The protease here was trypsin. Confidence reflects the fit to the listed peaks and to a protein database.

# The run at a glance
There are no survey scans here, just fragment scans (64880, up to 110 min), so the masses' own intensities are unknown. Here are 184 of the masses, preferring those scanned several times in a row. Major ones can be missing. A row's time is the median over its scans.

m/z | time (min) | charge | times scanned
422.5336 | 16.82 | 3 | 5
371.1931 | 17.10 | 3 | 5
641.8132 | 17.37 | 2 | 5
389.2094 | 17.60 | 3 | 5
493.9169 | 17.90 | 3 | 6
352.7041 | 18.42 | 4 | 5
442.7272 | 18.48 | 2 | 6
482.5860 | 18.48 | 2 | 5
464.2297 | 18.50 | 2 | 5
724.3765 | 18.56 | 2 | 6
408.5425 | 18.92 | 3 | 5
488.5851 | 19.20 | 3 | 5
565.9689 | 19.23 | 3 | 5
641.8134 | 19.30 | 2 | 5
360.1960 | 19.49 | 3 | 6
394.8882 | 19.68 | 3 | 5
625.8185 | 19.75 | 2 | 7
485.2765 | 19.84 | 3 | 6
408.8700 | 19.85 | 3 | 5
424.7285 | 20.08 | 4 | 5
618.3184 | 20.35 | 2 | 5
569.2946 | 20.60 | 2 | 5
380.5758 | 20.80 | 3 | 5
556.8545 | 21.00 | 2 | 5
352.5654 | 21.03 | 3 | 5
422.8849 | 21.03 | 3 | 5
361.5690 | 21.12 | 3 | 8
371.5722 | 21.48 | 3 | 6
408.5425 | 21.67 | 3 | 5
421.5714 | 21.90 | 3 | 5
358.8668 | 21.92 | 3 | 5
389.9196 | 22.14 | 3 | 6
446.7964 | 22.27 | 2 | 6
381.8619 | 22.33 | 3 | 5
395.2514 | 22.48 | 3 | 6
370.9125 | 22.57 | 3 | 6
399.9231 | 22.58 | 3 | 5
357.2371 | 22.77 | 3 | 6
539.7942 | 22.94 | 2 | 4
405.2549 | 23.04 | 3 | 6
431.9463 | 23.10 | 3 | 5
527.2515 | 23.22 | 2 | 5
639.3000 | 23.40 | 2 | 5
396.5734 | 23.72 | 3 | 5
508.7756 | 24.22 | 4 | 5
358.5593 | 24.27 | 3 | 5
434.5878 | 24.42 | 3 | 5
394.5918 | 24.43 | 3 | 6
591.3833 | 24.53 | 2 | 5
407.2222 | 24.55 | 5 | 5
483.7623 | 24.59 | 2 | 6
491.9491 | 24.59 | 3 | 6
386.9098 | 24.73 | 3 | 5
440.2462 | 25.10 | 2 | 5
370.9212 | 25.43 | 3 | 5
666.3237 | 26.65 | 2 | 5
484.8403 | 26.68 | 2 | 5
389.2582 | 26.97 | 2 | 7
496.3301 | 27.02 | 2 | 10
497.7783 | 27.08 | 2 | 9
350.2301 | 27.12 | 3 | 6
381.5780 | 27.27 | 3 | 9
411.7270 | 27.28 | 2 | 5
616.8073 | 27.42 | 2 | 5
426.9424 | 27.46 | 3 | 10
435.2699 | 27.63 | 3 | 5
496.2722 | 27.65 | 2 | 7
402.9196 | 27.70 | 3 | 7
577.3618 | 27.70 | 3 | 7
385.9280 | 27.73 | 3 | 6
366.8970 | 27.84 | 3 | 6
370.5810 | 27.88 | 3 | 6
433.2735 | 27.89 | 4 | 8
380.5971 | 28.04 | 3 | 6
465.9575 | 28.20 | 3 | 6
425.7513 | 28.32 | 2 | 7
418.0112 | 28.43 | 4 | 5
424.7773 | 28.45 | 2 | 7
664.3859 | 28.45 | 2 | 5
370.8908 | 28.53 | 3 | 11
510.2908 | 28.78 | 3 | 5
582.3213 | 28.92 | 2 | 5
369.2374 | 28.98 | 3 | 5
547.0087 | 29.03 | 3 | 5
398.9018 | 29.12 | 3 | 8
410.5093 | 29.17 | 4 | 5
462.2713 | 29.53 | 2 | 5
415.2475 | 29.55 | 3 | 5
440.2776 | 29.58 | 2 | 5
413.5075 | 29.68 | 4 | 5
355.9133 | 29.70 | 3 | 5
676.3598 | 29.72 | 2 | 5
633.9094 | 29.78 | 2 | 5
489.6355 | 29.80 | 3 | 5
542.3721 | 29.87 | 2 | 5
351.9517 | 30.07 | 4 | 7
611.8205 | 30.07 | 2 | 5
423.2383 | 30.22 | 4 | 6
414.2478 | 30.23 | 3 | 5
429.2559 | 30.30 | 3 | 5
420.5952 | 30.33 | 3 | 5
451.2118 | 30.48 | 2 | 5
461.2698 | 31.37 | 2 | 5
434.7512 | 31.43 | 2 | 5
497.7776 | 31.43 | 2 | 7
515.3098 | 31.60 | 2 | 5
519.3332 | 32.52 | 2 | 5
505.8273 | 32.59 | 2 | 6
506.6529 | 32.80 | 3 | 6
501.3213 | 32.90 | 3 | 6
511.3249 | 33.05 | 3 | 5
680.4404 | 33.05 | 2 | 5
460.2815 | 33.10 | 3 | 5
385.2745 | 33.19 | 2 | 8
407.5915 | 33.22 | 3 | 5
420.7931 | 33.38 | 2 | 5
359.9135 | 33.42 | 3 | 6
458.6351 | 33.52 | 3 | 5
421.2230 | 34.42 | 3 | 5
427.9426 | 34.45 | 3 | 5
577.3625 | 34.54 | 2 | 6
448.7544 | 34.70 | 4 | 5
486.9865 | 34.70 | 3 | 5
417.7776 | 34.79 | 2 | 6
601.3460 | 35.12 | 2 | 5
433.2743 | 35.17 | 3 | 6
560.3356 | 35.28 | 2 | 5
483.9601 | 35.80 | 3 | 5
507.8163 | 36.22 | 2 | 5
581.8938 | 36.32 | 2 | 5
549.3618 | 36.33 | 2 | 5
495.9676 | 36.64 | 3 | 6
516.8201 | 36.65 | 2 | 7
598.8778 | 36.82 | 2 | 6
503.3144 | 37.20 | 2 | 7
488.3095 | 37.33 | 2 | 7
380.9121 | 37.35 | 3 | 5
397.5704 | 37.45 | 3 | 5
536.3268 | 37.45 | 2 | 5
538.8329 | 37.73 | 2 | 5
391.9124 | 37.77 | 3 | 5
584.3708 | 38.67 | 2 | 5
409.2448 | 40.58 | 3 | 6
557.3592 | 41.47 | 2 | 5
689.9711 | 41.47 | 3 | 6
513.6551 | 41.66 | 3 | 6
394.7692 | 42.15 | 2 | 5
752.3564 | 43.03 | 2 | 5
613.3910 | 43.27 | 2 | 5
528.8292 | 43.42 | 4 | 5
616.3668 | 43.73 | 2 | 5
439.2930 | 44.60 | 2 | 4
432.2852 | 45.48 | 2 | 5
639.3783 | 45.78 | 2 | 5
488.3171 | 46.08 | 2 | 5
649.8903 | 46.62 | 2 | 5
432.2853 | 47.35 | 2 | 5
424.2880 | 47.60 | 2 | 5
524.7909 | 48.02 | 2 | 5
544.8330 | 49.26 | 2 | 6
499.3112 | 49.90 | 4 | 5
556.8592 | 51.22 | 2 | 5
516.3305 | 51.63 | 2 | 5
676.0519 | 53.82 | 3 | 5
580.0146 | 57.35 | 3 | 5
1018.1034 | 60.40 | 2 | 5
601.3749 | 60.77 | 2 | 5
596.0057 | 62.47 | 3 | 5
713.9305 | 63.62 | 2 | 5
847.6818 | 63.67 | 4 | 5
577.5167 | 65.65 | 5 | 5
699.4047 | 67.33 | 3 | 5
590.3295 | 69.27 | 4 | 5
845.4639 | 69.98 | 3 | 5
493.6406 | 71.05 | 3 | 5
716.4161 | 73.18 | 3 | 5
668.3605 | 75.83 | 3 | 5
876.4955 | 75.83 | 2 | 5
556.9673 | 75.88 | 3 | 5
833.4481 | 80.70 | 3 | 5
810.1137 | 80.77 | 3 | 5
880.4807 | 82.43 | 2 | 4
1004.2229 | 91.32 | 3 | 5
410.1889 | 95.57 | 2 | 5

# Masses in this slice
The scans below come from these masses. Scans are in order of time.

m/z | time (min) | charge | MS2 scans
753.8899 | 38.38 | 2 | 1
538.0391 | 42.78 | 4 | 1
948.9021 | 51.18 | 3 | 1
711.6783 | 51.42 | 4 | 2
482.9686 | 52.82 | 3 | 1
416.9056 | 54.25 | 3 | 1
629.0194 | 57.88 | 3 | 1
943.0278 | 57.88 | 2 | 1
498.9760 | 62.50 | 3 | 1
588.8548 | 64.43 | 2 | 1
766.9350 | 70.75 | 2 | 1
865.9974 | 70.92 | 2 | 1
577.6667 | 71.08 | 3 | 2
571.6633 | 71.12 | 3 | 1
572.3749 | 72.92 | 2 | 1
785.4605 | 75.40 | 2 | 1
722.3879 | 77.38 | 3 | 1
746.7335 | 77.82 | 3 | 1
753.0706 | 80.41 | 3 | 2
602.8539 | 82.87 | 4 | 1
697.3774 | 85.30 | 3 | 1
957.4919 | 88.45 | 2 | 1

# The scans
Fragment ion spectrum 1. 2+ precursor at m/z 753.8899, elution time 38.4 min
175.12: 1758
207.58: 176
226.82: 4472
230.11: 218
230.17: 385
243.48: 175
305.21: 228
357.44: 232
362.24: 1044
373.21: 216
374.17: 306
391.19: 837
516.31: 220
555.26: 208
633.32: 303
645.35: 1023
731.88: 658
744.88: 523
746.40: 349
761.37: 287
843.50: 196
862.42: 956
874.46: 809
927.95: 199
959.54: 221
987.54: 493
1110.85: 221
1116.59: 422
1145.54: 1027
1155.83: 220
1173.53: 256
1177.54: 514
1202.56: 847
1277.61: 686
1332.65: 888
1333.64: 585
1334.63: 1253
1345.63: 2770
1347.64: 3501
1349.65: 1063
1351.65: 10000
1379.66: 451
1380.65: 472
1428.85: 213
Assignments: {"y(1)": 175.12, "y(3)": 391.19, "y(5)": 633.32, "y(6)": 761.37, "y(7)": 862.42, "y(10)": 1145.54, "b(1)": 362.24, "b(3)": 516.31, "b(4)": 645.35, "b(5)": 746.40, "b(6)": 874.46, "b(7)": 987.54, "b(8)": 1116.59, "b(10)": 1332.65, "y(3)-NH3": 374.17, "a(7)": 959.54, "prec-H2O^2": 744.88, "intact tag": 305.21}
Putative IDs: {"(+304.21)-GPGETQLETDR": "confident"}

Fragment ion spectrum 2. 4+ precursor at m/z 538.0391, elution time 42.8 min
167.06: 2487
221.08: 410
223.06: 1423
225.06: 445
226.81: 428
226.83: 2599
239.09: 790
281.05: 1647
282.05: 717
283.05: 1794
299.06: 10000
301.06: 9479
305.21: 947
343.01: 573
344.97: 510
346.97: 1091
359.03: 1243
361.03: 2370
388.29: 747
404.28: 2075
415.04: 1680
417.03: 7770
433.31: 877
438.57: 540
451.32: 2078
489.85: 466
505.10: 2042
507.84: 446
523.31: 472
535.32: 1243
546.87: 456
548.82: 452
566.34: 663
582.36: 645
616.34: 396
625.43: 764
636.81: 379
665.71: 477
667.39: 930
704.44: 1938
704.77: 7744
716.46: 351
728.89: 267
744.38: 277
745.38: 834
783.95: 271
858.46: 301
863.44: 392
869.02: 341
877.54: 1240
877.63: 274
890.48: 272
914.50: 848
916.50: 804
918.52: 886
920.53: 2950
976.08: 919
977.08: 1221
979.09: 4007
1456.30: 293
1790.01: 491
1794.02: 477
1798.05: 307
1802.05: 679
Assignments: {"y(1)": 451.32, "y(2)": 566.34, "y(3)": 667.39, "y(5)": 877.54, "b(1)": 404.28, "b(2)": 535.32, "b(8)^2": 636.81, "y(1)-H2O": 433.31, "intact tag": 305.21}
Putative IDs: {"(+304.21)-VMQSM(+15.99)THHPLTDK(+304.21)": "probable"}

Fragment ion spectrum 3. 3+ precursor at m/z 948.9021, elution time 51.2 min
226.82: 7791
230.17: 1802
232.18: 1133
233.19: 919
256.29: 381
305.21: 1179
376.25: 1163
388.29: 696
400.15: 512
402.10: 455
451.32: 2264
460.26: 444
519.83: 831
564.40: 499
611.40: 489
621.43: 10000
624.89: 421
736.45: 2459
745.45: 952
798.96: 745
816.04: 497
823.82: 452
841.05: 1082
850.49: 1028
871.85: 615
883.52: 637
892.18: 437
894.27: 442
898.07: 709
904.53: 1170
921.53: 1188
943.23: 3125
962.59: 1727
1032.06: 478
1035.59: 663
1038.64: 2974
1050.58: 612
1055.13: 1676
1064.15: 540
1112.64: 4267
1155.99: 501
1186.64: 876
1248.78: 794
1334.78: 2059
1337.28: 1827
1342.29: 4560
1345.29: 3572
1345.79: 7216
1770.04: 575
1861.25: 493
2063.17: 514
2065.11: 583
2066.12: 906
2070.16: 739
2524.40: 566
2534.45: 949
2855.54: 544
Assignments: {"y(1)": 451.32, "y(2)": 564.40, "y(3)": 621.43, "y(4)": 736.45, "y(5)": 850.49, "y(6)": 921.53, "y(7)": 1050.58, "y(9)^2": 798.96, "y(14)^3": 823.82, "b(1)": 376.25, "b(4)": 1038.64, "b(4)^2": 519.83, "b(6)": 1248.78, "b(6)^2": 624.89, "b(7)^2": 841.05, "b(8)^2": 898.07, "b(9)^2": 962.59, "b(11)^2": 1055.13, "b(12)^2": 1112.64, "prec-NH3^3": 943.23, "intact tag": 305.21}
Putative IDs: {"(+304.21)-ATK(+304.21)EPIK(+304.21)NEANN(+0.98)GLK(+304.21)": "confident"}

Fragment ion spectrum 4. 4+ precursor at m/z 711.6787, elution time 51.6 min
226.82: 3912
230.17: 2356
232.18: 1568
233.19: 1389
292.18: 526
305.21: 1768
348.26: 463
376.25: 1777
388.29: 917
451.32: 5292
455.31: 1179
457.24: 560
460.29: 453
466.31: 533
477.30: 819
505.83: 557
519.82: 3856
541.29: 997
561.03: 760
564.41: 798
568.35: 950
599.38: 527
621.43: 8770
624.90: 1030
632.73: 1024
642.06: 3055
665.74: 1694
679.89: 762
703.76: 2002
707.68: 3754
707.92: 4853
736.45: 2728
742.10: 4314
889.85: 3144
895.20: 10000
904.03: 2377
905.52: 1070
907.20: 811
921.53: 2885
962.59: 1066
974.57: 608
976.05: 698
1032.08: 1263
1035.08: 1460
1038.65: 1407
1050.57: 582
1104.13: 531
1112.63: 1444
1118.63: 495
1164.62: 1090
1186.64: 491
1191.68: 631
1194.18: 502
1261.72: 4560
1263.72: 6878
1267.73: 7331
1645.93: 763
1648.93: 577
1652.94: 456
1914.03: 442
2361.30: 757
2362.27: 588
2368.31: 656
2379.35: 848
Compared with scan 3, the neutral mass is about 1.00 Da lighter. Recurring here: scan 3's b(1), b(4), b(4)^2, b(6)^2, b(9)^2, y(1), y(2) and y(3).
Assignments: {"y(1)": 451.32, "y(2)": 564.41, "y(3)": 621.43, "b(1)": 376.25, "b(2)": 477.30, "b(3)^2": 455.31, "b(4)": 1038.65, "b(4)^2": 519.82, "b(5)^2": 568.35, "b(6)^2": 624.90, "b(7)^3": 561.03, "b(9)^2": 962.59, "b(9)^3": 642.06, "b(10)^3": 665.74, "b(11)^3": 703.76, "a(1)": 348.26, "intact tag": 305.21}
Putative IDs: {"(+304.21)-ATK(+304.21)EPIK(+304.21)NEANNGLK(+304.21)": "probable"}

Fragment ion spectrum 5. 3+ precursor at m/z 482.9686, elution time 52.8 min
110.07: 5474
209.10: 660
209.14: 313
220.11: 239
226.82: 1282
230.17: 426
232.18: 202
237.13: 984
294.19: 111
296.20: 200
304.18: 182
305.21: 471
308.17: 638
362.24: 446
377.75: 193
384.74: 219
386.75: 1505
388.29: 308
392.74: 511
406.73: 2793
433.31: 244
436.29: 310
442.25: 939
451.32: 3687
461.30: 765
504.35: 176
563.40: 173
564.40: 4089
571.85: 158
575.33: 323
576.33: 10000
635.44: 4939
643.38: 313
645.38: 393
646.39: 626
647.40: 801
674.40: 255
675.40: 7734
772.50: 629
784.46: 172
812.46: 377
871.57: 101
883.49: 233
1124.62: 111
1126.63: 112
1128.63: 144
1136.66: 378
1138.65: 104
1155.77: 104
Assignments: {"y(1)": 451.32, "y(2)": 564.40, "y(3)": 635.44, "y(4)": 772.50, "y(4)^2": 386.75, "y(5)": 871.57, "y(5)^2": 436.29, "b(1)": 362.24, "b(2)": 461.30, "b(3)": 576.33, "b(4)": 675.40, "b(5)": 812.46, "b(5)^2": 406.73, "b(6)": 883.49, "b(6)^2": 442.25, "a(2)": 433.31, "a(4)": 647.40, "a(5)": 784.46, "HA internal": 209.10, "VH-CO internal": 209.14, "VH internal": 237.13, "VHA internal": 308.17, "imm. H": 110.07, "intact tag": 305.21}
Putative IDs: {"(+304.21)-GVDVHALK(+304.21)": "confident"}

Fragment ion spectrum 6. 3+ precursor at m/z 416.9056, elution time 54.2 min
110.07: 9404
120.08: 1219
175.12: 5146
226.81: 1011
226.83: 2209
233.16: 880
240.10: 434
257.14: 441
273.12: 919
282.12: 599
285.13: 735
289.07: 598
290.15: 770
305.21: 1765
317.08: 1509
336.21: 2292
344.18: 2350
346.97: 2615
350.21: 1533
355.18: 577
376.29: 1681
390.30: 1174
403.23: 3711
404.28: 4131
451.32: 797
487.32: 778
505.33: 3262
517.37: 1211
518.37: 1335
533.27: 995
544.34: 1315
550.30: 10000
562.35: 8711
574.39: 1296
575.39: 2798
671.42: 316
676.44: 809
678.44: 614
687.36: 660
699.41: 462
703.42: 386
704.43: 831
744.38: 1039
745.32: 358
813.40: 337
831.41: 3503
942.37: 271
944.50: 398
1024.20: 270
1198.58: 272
Assignments: {"y(1)": 175.12, "y(2)": 290.15, "y(3)": 403.23, "y(4)": 550.30, "y(5)": 687.36, "y(5)^2": 344.18, "y(6)": 744.38, "y(7)": 831.41, "b(2)": 505.33, "b(3)": 562.35, "b(4)": 699.41, "b(4)^2": 350.21, "y(2)-NH3": 273.12, "y(4)-NH3": 533.27, "y(7)-H2O": 813.40, "b(2)-H2O": 487.32, "b(3)-H2O": 544.34, "a(1)": 390.30, "a(4)": 671.42, "HF-CO internal": 257.14, "SGH internal": 282.12, "HF internal": 285.13, "imm. H": 110.07, "imm. F": 120.08, "intact tag": 305.21}
Putative IDs: {"(+304.21)-LSGHFLDR": "confident"}

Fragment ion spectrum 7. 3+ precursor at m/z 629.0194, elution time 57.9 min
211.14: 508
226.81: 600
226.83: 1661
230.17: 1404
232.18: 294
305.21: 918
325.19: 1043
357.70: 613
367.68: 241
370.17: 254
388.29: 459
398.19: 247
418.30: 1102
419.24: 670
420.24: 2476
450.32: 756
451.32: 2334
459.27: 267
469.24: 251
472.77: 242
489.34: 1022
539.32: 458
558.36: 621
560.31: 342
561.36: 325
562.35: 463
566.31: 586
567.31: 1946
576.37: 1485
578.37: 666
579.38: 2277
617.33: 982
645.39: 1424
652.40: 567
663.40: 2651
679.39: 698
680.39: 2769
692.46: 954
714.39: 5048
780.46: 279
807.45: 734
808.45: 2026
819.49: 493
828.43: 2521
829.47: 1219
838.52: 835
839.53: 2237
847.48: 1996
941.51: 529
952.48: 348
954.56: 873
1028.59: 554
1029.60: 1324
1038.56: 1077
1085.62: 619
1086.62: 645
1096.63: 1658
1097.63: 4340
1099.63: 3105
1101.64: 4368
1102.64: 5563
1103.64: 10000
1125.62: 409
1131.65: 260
Assignments: {"y(4)": 459.27, "y(5)": 560.31, "y(6)": 617.33, "y(7)": 714.39, "y(7)^2": 357.70, "y(8)": 828.43, "y(9)": 941.51, "y(10)": 1038.56, "b(1)": 418.30, "b(2)": 489.34, "b(3)": 576.37, "b(4)": 663.40, "b(6)": 847.48, "b(3)-H2O": 558.36, "b(4)-H2O": 645.39, "b(6)-H2O": 829.47, "a(6)": 819.49, "PLN internal": 325.19, "NPGT internal": 370.17, "PGTNV internal": 469.24, "intact tag": 305.21}
Putative IDs: {"(+304.21)-LASSPSPLNPGTNVAR": "confident"}

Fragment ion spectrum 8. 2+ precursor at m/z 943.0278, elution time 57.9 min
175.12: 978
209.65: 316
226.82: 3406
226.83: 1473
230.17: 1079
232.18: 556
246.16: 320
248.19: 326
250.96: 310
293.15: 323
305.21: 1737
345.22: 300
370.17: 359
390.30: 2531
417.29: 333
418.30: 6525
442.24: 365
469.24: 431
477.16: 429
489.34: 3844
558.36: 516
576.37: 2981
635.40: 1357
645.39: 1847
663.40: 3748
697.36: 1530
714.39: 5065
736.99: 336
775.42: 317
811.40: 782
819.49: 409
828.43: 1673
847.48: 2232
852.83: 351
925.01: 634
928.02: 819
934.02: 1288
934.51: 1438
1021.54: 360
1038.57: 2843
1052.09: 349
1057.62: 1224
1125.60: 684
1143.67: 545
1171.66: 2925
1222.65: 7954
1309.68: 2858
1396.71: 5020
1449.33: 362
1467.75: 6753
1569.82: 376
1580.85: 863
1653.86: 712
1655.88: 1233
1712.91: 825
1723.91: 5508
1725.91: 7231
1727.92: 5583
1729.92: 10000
The same neutral mass as scan 7, in a different charge state and at about the same time. Recurring here: that scan's b(1), b(2), b(3), b(4), b(6), y(7), y(8) and y(10).
Assignments: {"y(1)": 175.12, "y(2)": 246.16, "y(3)": 345.22, "y(7)": 714.39, "y(8)": 828.43, "y(10)": 1038.57, "y(11)": 1125.60, "y(12)": 1222.65, "y(13)": 1309.68, "y(14)": 1396.71, "y(15)": 1467.75, "b(1)": 418.30, "b(2)": 489.34, "b(3)": 576.37, "b(4)": 663.40, "b(6)": 847.48, "b(8)": 1057.62, "b(9)": 1171.66, "y(4)-NH3": 442.24, "y(7)-NH3": 697.36, "y(8)-NH3": 811.40, "y(10)-NH3": 1021.54, "b(3)-H2O": 558.36, "b(4)-H2O": 645.39, "a(1)": 390.30, "a(4)": 635.40, "a(6)": 819.49, "a(9)": 1143.67, "prec-H2O^2": 934.02, "prec-NH3^2": 934.51, "NPGT internal": 370.17, "PGTNV internal": 469.24, "intact tag": 305.21}
Putative IDs: {"(+304.21)-LASSPSPLNPGTNVAR": "confident"}

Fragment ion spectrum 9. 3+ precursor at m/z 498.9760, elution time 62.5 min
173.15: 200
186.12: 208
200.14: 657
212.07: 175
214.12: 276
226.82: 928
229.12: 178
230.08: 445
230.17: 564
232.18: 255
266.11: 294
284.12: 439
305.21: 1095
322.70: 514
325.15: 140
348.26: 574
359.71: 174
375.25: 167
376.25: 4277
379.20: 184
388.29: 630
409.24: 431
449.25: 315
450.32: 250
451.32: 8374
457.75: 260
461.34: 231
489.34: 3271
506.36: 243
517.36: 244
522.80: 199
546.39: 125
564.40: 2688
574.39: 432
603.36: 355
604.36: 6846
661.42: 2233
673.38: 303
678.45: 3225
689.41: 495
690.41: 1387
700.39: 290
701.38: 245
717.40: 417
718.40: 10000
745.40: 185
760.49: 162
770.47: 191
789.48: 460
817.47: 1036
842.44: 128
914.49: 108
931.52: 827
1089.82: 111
Assignments: {"y(1)": 451.32, "y(2)": 564.40, "y(3)": 678.45, "b(1)": 376.25, "b(2)": 489.34, "b(3)": 604.36, "b(4)": 718.40, "b(5)": 817.47, "b(6)": 931.52, "y(2)-H2O": 546.39, "y(3)-NH3": 661.42, "y(4)-NH3": 760.49, "b(4)-H2O": 700.39, "b(4)-NH3": 701.38, "b(6)-NH3": 914.49, "a(1)": 348.26, "a(2)": 461.34, "a(4)": 690.41, "a(5)": 789.48, "NV-CO internal": 186.12, "NV internal": 214.12, "LD internal": 229.12, "DN internal": 230.08, "intact tag": 305.21}
Putative IDs: {"(+304.21)-ALDNVNLK(+304.21)": "possible", "(+304.21)-ALDNVNIK(+304.21)": "possible"}
These differ only by I and L, which have the same mass.

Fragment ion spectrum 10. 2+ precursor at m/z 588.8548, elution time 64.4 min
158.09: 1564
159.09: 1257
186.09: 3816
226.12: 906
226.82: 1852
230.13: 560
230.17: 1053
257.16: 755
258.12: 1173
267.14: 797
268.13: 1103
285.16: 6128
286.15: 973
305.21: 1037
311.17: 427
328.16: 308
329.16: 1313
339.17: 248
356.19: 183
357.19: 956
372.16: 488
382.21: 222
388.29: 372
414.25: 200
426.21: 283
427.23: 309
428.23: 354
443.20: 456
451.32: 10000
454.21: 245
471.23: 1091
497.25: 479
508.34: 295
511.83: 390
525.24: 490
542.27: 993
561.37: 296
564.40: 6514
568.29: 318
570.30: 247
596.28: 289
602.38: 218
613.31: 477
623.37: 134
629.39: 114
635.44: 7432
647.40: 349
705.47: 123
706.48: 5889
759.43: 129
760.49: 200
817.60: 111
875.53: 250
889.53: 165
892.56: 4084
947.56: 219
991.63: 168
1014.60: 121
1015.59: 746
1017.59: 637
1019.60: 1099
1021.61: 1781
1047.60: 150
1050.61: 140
Assignments: {"y(1)": 451.32, "y(2)": 564.40, "y(3)": 635.44, "y(4)": 706.48, "y(5)": 892.56, "y(6)": 991.63, "b(2)": 186.09, "b(3)": 285.16, "b(4)": 471.23, "b(5)": 542.27, "b(6)": 613.31, "y(5)-NH3": 875.53, "b(3)-H2O": 267.14, "b(3)-NH3": 268.13, "b(4)-NH3": 454.21, "b(5)-NH3": 525.24, "b(6)-NH3": 596.28, "a(2)": 158.09, "a(3)": 257.16, "WA-CO internal": 230.13, "WA internal": 258.12, "VW internal": 286.15, "WAA internal": 329.16, "AVW internal": 357.19, "AVWA internal": 428.23, "imm. W": 159.09, "intact tag": 305.21}
Putative IDs: {"NAVWAAIK(+304.21)": "confident"}

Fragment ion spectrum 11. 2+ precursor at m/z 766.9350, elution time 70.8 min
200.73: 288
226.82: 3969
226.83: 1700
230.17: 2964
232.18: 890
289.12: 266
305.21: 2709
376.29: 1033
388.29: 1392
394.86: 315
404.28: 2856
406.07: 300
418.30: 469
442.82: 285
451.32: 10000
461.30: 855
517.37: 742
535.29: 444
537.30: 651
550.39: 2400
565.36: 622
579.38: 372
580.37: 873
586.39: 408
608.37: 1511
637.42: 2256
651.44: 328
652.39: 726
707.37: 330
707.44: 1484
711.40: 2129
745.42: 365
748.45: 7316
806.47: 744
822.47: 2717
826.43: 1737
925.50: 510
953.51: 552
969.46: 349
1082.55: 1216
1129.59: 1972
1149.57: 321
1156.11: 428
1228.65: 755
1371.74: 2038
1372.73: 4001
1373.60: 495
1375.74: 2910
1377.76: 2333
Assignments: {"y(1)": 451.32, "y(2)": 580.37, "y(3)": 711.40, "y(4)": 826.43, "y(5)": 925.50, "y(7)": 1129.59, "b(1)": 404.28, "b(2)": 461.30, "b(3)": 608.37, "b(4)": 707.44, "b(5)": 822.47, "b(6)": 953.51, "b(7)": 1082.55, "a(1)": 376.29, "intact tag": 305.21}
Putative IDs: {"(+304.21)-VGFVDMQ(+0.98)K(+304.21)": "confident"}

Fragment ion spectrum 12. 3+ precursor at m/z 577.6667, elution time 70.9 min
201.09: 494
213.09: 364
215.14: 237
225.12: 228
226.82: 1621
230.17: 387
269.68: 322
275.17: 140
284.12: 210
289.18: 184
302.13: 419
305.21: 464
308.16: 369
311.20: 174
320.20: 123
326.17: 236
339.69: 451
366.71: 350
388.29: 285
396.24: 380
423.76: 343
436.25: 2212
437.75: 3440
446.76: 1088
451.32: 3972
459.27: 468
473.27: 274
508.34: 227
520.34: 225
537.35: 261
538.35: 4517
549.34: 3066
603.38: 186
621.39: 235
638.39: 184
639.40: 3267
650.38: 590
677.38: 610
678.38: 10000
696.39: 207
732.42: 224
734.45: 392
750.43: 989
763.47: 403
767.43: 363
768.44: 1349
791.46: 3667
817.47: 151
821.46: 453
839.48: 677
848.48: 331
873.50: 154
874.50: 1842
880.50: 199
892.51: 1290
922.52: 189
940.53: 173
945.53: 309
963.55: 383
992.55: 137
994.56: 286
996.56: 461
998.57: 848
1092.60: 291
Assignments: {"y(1)": 451.32, "y(2)": 538.35, "y(2)^2": 269.68, "y(3)": 639.40, "y(3)^2": 320.20, "y(4)": 768.44, "y(5)": 839.48, "y(6)": 940.53, "b(1)": 436.25, "b(2)": 549.34, "b(3)": 678.38, "b(4)": 791.46, "b(5)": 892.51, "b(6)": 963.55, "b(7)": 1092.60, "y(2)-H2O": 520.34, "y(3)-H2O": 621.39, "y(3)-H2O^2": 311.20, "y(4)-H2O": 750.43, "y(5)-H2O": 821.46, "y(6)-H2O": 922.52, "b(5)-H2O": 874.50, "b(6)-H2O": 945.53, "a(3)": 650.38, "a(4)": 763.47, "AE internal": 201.09, "LT internal": 215.14, "TAE-H2O internal": 284.12, "TAE internal": 302.13, "intact tag": 305.21}
Putative IDs: {"(+304.21)-MLELTAETSK(+304.21)": "confident"}

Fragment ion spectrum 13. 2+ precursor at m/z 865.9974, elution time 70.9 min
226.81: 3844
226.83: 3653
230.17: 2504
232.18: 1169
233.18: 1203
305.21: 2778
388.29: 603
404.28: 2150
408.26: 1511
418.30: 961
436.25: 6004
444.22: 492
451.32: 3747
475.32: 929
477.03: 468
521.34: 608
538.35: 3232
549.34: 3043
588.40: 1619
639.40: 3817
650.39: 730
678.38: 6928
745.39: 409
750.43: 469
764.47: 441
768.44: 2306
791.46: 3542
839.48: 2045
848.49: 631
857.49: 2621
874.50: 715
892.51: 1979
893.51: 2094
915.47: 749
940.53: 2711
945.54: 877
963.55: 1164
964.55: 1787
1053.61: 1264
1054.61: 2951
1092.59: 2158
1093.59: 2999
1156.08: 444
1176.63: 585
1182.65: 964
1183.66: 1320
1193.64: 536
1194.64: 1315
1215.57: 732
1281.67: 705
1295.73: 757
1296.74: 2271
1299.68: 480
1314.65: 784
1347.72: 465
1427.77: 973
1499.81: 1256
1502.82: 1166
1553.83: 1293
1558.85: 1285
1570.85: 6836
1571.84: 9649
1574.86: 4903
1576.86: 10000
Same neutral mass as scan 12, at another charge and at about the same time. Recurring here: that scan's b(6), b(7), y(1), y(2), y(3), y(4), y(5) and y(6).
Assignments: {"y(1)": 451.32, "y(2)": 538.35, "y(3)": 639.40, "y(4)": 768.44, "y(5)": 839.48, "y(6)": 940.53, "y(7)": 1053.61, "y(8)": 1182.65, "y(9)": 1295.73, "b(1)": 436.25, "b(2)": 549.34, "b(3)": 678.38, "b(4)": 791.46, "b(5)": 892.51, "b(6)": 963.55, "b(7)": 1092.59, "b(8)": 1193.64, "y(4)-H2O": 750.43, "b(5)-H2O": 874.50, "b(6)-H2O": 945.54, "a(1)": 408.26, "a(2)": 521.34, "a(3)": 650.39, "intact tag": 305.21, "b(5) iso1": 893.51, "y(8) iso1": 1183.66}
Putative IDs: {"(+304.21)-MLELTAETSK(+304.21)": "confident"}

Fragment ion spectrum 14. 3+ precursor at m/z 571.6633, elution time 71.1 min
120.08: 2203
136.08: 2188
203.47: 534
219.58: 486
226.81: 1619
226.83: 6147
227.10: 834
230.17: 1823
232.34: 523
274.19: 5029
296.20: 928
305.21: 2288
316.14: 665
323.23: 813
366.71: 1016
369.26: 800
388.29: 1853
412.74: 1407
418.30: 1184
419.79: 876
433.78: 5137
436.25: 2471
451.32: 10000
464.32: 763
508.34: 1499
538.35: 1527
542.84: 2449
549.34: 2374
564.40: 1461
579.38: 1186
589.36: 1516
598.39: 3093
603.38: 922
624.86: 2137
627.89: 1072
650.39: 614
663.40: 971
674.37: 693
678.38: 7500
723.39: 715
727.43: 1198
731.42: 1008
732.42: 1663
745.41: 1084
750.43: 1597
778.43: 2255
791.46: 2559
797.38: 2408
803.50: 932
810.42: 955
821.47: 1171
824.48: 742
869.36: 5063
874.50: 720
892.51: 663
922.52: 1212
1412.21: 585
Against scan 12, this peptide measures about 18.01 Da lighter. Shared peaks include that scan's b(1), b(2), b(3), b(4), b(5), y(1) and y(2). Moved by the same mass: scan 12's y(4) to 750.43, y(5) to 821.47, y(6) to 922.52.
Assignments: {"y(1)": 451.32, "y(2)": 538.35, "y(4)": 750.43, "y(5)": 821.47, "y(6)": 922.52, "b(1)": 436.25, "b(2)": 549.34, "b(3)": 678.38, "b(4)": 791.46, "b(5)": 892.51, "y(3)-H2O": 603.38, "y(4)-H2O": 732.42, "y(4)-H2O^2": 366.71, "b(5)-H2O": 874.50, "a(3)": 650.39, "intact tag": 305.21}
Putative IDs: {"(+304.21)-MLELTAET(-18.01)SK(+304.21)": "likely", "(+304.21)-MLELTAE(-18.01)TSK(+304.21)": "unlikely"}
The peaks do not settle the modification site.

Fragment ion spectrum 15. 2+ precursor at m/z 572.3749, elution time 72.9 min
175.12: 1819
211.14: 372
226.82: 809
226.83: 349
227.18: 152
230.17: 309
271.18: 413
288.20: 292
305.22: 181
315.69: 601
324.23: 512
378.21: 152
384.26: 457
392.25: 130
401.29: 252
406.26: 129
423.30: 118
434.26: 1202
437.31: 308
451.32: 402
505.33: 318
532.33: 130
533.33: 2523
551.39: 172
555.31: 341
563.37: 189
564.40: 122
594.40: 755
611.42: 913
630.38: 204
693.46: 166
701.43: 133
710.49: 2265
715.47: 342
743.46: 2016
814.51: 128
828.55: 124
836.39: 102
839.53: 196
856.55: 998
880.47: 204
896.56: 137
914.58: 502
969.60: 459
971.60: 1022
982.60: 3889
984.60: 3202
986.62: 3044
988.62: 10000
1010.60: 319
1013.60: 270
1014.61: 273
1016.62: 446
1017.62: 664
Assignments: {"y(1)": 175.12, "y(2)": 288.20, "y(3)": 401.29, "y(5)": 611.42, "y(6)": 710.49, "b(1)": 434.26, "b(2)": 533.33, "b(3)": 630.38, "b(4)": 743.46, "b(5)": 856.55, "y(2)-NH3": 271.18, "y(3)-NH3": 384.26, "y(5)-NH3": 594.40, "y(6)-NH3": 693.46, "a(1)": 406.26, "a(2)": 505.33, "a(4)": 715.47, "a(5)": 828.55, "prec-H2O^2": 563.37, "PIL internal": 324.23, "VPIL internal": 423.30, "PILL internal": 437.31, "intact tag": 305.22}
Putative IDs: {"(+304.21)-EVPILLR": "probable", "(+304.21)-EVPIILR": "unlikely"}
These differ only by I and L, which have the same mass.

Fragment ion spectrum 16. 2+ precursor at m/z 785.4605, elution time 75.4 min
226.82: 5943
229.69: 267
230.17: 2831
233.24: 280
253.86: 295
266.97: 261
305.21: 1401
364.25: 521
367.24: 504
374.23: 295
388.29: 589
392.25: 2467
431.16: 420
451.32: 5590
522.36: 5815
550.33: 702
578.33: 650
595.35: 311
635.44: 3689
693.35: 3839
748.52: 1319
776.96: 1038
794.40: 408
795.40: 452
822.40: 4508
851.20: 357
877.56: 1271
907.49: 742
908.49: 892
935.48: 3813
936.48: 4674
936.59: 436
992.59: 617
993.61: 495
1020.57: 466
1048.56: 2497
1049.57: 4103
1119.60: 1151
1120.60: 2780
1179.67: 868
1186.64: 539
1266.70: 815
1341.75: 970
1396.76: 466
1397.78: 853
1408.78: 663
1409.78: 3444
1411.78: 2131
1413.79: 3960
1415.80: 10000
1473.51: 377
Assignments: {"y(1)": 451.32, "y(2)": 522.36, "y(3)": 635.44, "y(4)": 748.52, "y(5)": 877.56, "y(6)": 992.59, "b(1)": 392.25, "b(2)": 578.33, "b(3)": 693.35, "b(4)": 822.40, "b(5)": 935.48, "b(6)": 1048.56, "b(7)": 1119.60, "a(1)": 364.25, "a(2)": 550.33, "a(4)": 794.40, "a(5)": 907.49, "a(6)": 1020.57, "WDE internal": 431.16, "intact tag": 305.21}
Putative IDs: {"(+304.21)-SWDEIIAK(+304.21)": "confident"}

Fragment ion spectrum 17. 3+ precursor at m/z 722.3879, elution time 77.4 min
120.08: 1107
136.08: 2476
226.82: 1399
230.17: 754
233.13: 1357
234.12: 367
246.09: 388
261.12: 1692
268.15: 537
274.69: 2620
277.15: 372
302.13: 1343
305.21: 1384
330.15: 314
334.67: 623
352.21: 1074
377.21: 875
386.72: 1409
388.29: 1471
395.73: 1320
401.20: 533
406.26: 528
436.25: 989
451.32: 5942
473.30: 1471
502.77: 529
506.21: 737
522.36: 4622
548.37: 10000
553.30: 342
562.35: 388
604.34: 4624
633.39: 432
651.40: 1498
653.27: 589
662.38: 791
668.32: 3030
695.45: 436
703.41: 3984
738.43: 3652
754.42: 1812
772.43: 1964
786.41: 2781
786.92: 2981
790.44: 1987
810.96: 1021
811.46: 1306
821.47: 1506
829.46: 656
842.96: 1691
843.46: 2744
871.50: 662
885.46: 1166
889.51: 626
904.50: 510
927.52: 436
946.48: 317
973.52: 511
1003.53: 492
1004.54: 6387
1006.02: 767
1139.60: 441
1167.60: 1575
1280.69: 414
Assignments: {"y(1)": 451.32, "y(2)": 522.36, "y(3)": 651.40, "y(4)": 738.43, "y(5)": 885.46, "b(2)": 473.30, "b(3)": 604.34, "b(4)": 703.41, "b(5)": 790.44, "b(6)": 889.51, "b(7)": 1004.54, "b(8)": 1167.60, "b(9)": 1280.69, "y(3)-H2O": 633.39, "y(5)-CH4SO": 821.47, "b(5)-H2O": 772.43, "b(6)-H2O": 871.50, "a(8)": 1139.60, "YL internal": 277.15, "SVD internal": 302.13, "VSVD internal": 401.20, "imm. Y": 136.08, "intact tag": 305.21}
Putative IDs: {"(+304.21)-PAMVSVDYLM(+15.99)SEAK(+304.21)": "confident"}

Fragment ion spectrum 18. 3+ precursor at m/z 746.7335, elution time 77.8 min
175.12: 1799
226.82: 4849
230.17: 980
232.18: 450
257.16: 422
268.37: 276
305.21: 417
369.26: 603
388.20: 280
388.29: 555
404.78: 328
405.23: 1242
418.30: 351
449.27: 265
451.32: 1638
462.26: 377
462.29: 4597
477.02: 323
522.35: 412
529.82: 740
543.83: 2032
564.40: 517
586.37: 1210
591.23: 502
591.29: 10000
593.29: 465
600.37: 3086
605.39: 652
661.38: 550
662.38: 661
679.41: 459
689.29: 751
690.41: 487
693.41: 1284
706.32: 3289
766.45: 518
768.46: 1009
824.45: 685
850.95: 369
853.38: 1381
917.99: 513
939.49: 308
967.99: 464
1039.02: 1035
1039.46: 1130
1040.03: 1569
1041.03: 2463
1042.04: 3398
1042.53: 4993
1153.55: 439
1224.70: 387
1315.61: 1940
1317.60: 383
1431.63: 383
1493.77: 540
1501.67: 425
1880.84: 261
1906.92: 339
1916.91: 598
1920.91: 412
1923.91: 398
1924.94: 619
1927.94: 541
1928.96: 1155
Assignments: {"y(1)": 175.12, "y(3)": 405.23, "y(5)": 591.29, "y(6)": 706.32, "y(7)": 853.38, "y(8)": 1039.46, "y(10)": 1315.61, "y(12)": 1501.67, "b(1)^2": 369.26, "b(2)^2": 404.78, "b(3)^2": 462.29, "b(4)^2": 543.83, "b(5)^2": 600.37, "b(6)^2": 693.41, "b(8)^2": 824.45, "y(2)-NH3": 257.16, "y(3)-NH3": 388.20, "y(6)-NH3": 689.29, "intact tag": 305.21}
Putative IDs: {"(+304.21)-K(+304.21)ADYIWFN(+0.98)GEMVR": "confident"}

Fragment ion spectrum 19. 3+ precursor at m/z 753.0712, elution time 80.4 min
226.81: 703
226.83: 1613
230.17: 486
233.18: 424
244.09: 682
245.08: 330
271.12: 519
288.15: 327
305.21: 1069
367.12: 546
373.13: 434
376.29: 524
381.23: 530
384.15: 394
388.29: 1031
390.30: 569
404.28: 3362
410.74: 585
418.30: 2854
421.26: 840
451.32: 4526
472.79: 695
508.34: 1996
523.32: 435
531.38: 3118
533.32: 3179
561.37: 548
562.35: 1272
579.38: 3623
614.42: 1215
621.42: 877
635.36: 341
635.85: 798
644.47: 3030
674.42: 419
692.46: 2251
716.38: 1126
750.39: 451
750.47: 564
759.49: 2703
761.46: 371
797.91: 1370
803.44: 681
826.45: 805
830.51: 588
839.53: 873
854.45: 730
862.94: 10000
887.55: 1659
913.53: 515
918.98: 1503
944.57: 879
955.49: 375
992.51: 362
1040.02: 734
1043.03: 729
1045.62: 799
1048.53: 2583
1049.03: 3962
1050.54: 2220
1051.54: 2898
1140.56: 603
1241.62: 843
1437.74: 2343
Assignments: {"y(3)": 421.26, "y(6)": 826.45, "y(7)": 955.49, "y(9)": 1140.56, "y(10)": 1241.62, "y(12)": 1437.74, "y(14)^2": 862.94, "b(1)": 418.30, "b(2)": 533.32, "b(4)^2": 410.74, "b(10)^2": 716.38, "b(11)^2": 797.91, "b(12)^2": 854.45, "b(13)^2": 918.98, "b(14)^2": 992.51, "b(4)-NH3": 803.44, "a(1)": 390.30, "intact tag": 305.21}
Putative IDs: {"(+304.21)-IDMRPVTNAEYLEFVR": "confident"}
Probably co-isolated: (+304.21)-ILIDQGTQDEFLQK(+304.21) (3+, m/z 752.76): y(1) 451.32, b(2) 531.38, y(2) 579.38, b(3) 644.47, y(3) 692.46, b(4) 759.49, y(4) 839.53, b(5) 887.55, b(6) 944.57, b(7) 1045.62

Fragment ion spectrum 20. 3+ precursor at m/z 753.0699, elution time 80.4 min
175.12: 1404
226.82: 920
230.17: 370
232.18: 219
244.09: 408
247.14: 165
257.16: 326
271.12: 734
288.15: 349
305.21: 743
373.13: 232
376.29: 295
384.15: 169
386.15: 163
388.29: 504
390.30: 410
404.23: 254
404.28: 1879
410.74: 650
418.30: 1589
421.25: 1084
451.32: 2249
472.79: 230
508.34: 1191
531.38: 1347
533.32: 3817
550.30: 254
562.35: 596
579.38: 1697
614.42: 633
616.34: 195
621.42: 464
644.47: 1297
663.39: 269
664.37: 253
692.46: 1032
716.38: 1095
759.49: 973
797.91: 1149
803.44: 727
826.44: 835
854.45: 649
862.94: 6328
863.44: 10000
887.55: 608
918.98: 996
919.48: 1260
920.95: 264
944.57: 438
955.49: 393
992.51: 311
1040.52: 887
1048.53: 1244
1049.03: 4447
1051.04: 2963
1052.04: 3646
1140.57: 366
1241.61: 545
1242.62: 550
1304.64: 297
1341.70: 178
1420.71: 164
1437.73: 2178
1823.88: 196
The same precursor as scan 19 and at about the same time. Recurring here: scan 19's b(14)^2, y(3), y(6), y(7), y(9), y(10), y(12) and y(14)^2.
Assignments: {"y(1)": 175.12, "y(3)": 421.25, "y(4)": 550.30, "y(6)": 826.44, "y(7)": 955.49, "y(9)": 1140.57, "y(10)": 1241.61, "y(12)": 1437.73, "y(14)^2": 862.94, "b(1)": 418.30, "b(2)": 533.32, "b(3)": 664.37, "b(4)^2": 410.74, "b(8)^2": 616.34, "b(10)^2": 716.38, "b(11)^2": 797.91, "b(12)^2": 854.45, "b(13)^2": 918.98, "b(14)^2": 992.51, "y(2)-NH3": 257.16, "y(3)-NH3": 404.23, "y(12)-NH3": 1420.71, "b(4)-NH3": 803.44, "a(1)": 390.30, "intact tag": 305.21, "y(14)^2 iso1": 863.44, "b(13)^2 iso1": 919.48, "y(10) iso1": 1242.62}
Putative IDs: {"(+304.21)-IDMRPVTNAEYLEFVR": "confident"}
Probably co-isolated: (+304.21)-ILIDQGTQDEFLQK(+304.21) (3+, m/z 752.76): y(1) 451.32, b(2) 531.38, y(2) 579.38, b(3) 644.47, y(3) 692.46, b(4) 759.49, b(5) 887.55, b(6) 944.57

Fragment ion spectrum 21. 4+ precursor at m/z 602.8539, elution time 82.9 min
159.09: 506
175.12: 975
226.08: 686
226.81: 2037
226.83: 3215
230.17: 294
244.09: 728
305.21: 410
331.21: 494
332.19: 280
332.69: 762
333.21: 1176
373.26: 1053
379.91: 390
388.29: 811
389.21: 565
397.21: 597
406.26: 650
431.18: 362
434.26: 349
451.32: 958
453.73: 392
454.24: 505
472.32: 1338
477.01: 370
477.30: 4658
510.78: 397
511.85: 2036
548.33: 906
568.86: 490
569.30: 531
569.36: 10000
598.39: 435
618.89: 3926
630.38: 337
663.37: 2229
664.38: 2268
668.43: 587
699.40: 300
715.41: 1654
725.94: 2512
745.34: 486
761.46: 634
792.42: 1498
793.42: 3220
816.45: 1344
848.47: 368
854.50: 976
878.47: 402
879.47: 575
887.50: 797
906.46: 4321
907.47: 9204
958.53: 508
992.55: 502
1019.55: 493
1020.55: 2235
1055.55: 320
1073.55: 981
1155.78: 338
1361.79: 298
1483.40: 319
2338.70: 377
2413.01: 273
Assignments: {"y(1)": 175.12, "y(3)": 373.26, "y(4)": 472.32, "y(6)": 715.41, "y(7)": 816.45, "y(8)": 887.50, "y(9)": 958.53, "y(10)": 1073.55, "b(1)": 406.26, "b(2)": 477.30, "b(4)^2": 511.85, "b(5)^2": 569.36, "b(6)^2": 618.89, "b(7)^2": 668.43, "b(8)^2": 725.94, "b(9)^2": 761.46, "y(10)-H2O": 1055.55, "NE-H2O internal": 226.08, "NE internal": 244.09, "K(+304.21)D internal": 548.33, "intact tag": 305.21}
Putative IDs: {"(+304.21)-TALK(+304.21)DVVDAATNEVVVR": "confident"}

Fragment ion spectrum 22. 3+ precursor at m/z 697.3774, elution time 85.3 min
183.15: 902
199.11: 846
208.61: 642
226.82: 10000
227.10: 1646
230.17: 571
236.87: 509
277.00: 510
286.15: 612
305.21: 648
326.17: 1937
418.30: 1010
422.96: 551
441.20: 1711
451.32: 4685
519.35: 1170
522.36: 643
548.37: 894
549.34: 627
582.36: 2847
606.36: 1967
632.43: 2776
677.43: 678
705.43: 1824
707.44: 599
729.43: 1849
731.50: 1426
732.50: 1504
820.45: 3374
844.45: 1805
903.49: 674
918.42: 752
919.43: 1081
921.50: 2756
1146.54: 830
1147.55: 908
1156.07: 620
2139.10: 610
Assignments: {"y(1)": 451.32, "y(2)": 582.36, "y(3)": 729.43, "y(4)": 844.45, "b(1)": 418.30, "b(2)": 549.34, "b(3)": 606.36, "b(4)": 705.43, "b(5)": 820.45, "b(6)": 921.50, "b(6)-H2O": 903.49, "PEV internal": 326.17, "PEVD internal": 441.20, "intact tag": 305.21}
Putative IDs: {"(+304.21)-LMGVDTPEVDFMK(+304.21)": "confident"}

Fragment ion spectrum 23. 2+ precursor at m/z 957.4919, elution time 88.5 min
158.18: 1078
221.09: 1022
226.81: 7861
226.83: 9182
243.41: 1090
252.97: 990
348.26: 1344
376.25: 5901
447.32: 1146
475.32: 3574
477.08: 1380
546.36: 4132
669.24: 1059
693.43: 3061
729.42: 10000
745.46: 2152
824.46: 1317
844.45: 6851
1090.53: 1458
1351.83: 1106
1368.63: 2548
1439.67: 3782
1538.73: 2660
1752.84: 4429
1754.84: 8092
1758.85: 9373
Assignments: {"y(7)": 729.42, "y(8)": 844.45, "y(10)": 1090.53, "y(12)": 1368.63, "y(13)": 1439.67, "y(14)": 1538.73, "b(1)": 376.25, "b(2)": 475.32, "b(3)": 546.36, "b(4)": 693.43, "b(5)": 824.46, "a(1)": 348.26, "a(2)": 447.32}
Putative IDs: {"(+304.21)-AVAFMMDDALLAGER": "confident"}

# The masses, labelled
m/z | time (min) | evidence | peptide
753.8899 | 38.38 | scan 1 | (+304.21)-GPGETQLETDR
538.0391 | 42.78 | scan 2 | (+304.21)-VMQSM(+15.99)THHPLTDK(+304.21)
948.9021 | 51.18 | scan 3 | (+304.21)-ATK(+304.21)EPIK(+304.21)NEANN(+0.98)GLK(+304.21)
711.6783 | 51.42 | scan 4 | (+304.21)-ATK(+304.21)EPIK(+304.21)NEANNGLK(+304.21)
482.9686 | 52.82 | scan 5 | (+304.21)-GVDVHALK(+304.21)
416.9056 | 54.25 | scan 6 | (+304.21)-LSGHFLDR
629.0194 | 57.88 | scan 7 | (+304.21)-LASSPSPLNPGTNVAR
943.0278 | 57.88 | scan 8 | (+304.21)-LASSPSPLNPGTNVAR
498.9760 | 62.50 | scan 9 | (+304.21)-ALDNVNLK(+304.21) (I or L uncertain)
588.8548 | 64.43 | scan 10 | NAVWAAIK(+304.21)
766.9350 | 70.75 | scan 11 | (+304.21)-VGFVDMQ(+0.98)K(+304.21)
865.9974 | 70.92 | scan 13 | (+304.21)-MLELTAETSK(+304.21)
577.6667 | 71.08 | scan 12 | (+304.21)-MLELTAETSK(+304.21)
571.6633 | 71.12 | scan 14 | (+304.21)-MLELTAET(-18.01)SK(+304.21) (site uncertain)
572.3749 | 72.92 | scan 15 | (+304.21)-EVPILLR
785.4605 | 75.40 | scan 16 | (+304.21)-SWDEIIAK(+304.21)
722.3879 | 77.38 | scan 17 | (+304.21)-PAMVSVDYLM(+15.99)SEAK(+304.21)
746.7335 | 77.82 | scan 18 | (+304.21)-K(+304.21)ADYIWFN(+0.98)GEMVR
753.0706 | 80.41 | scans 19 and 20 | (+304.21)-IDMRPVTNAEYLEFVR
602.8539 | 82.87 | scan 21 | (+304.21)-TALK(+304.21)DVVDAATNEVVVR
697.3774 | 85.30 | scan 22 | (+304.21)-LMGVDTPEVDFMK(+304.21)
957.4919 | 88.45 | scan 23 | (+304.21)-AVAFMMDDALLAGER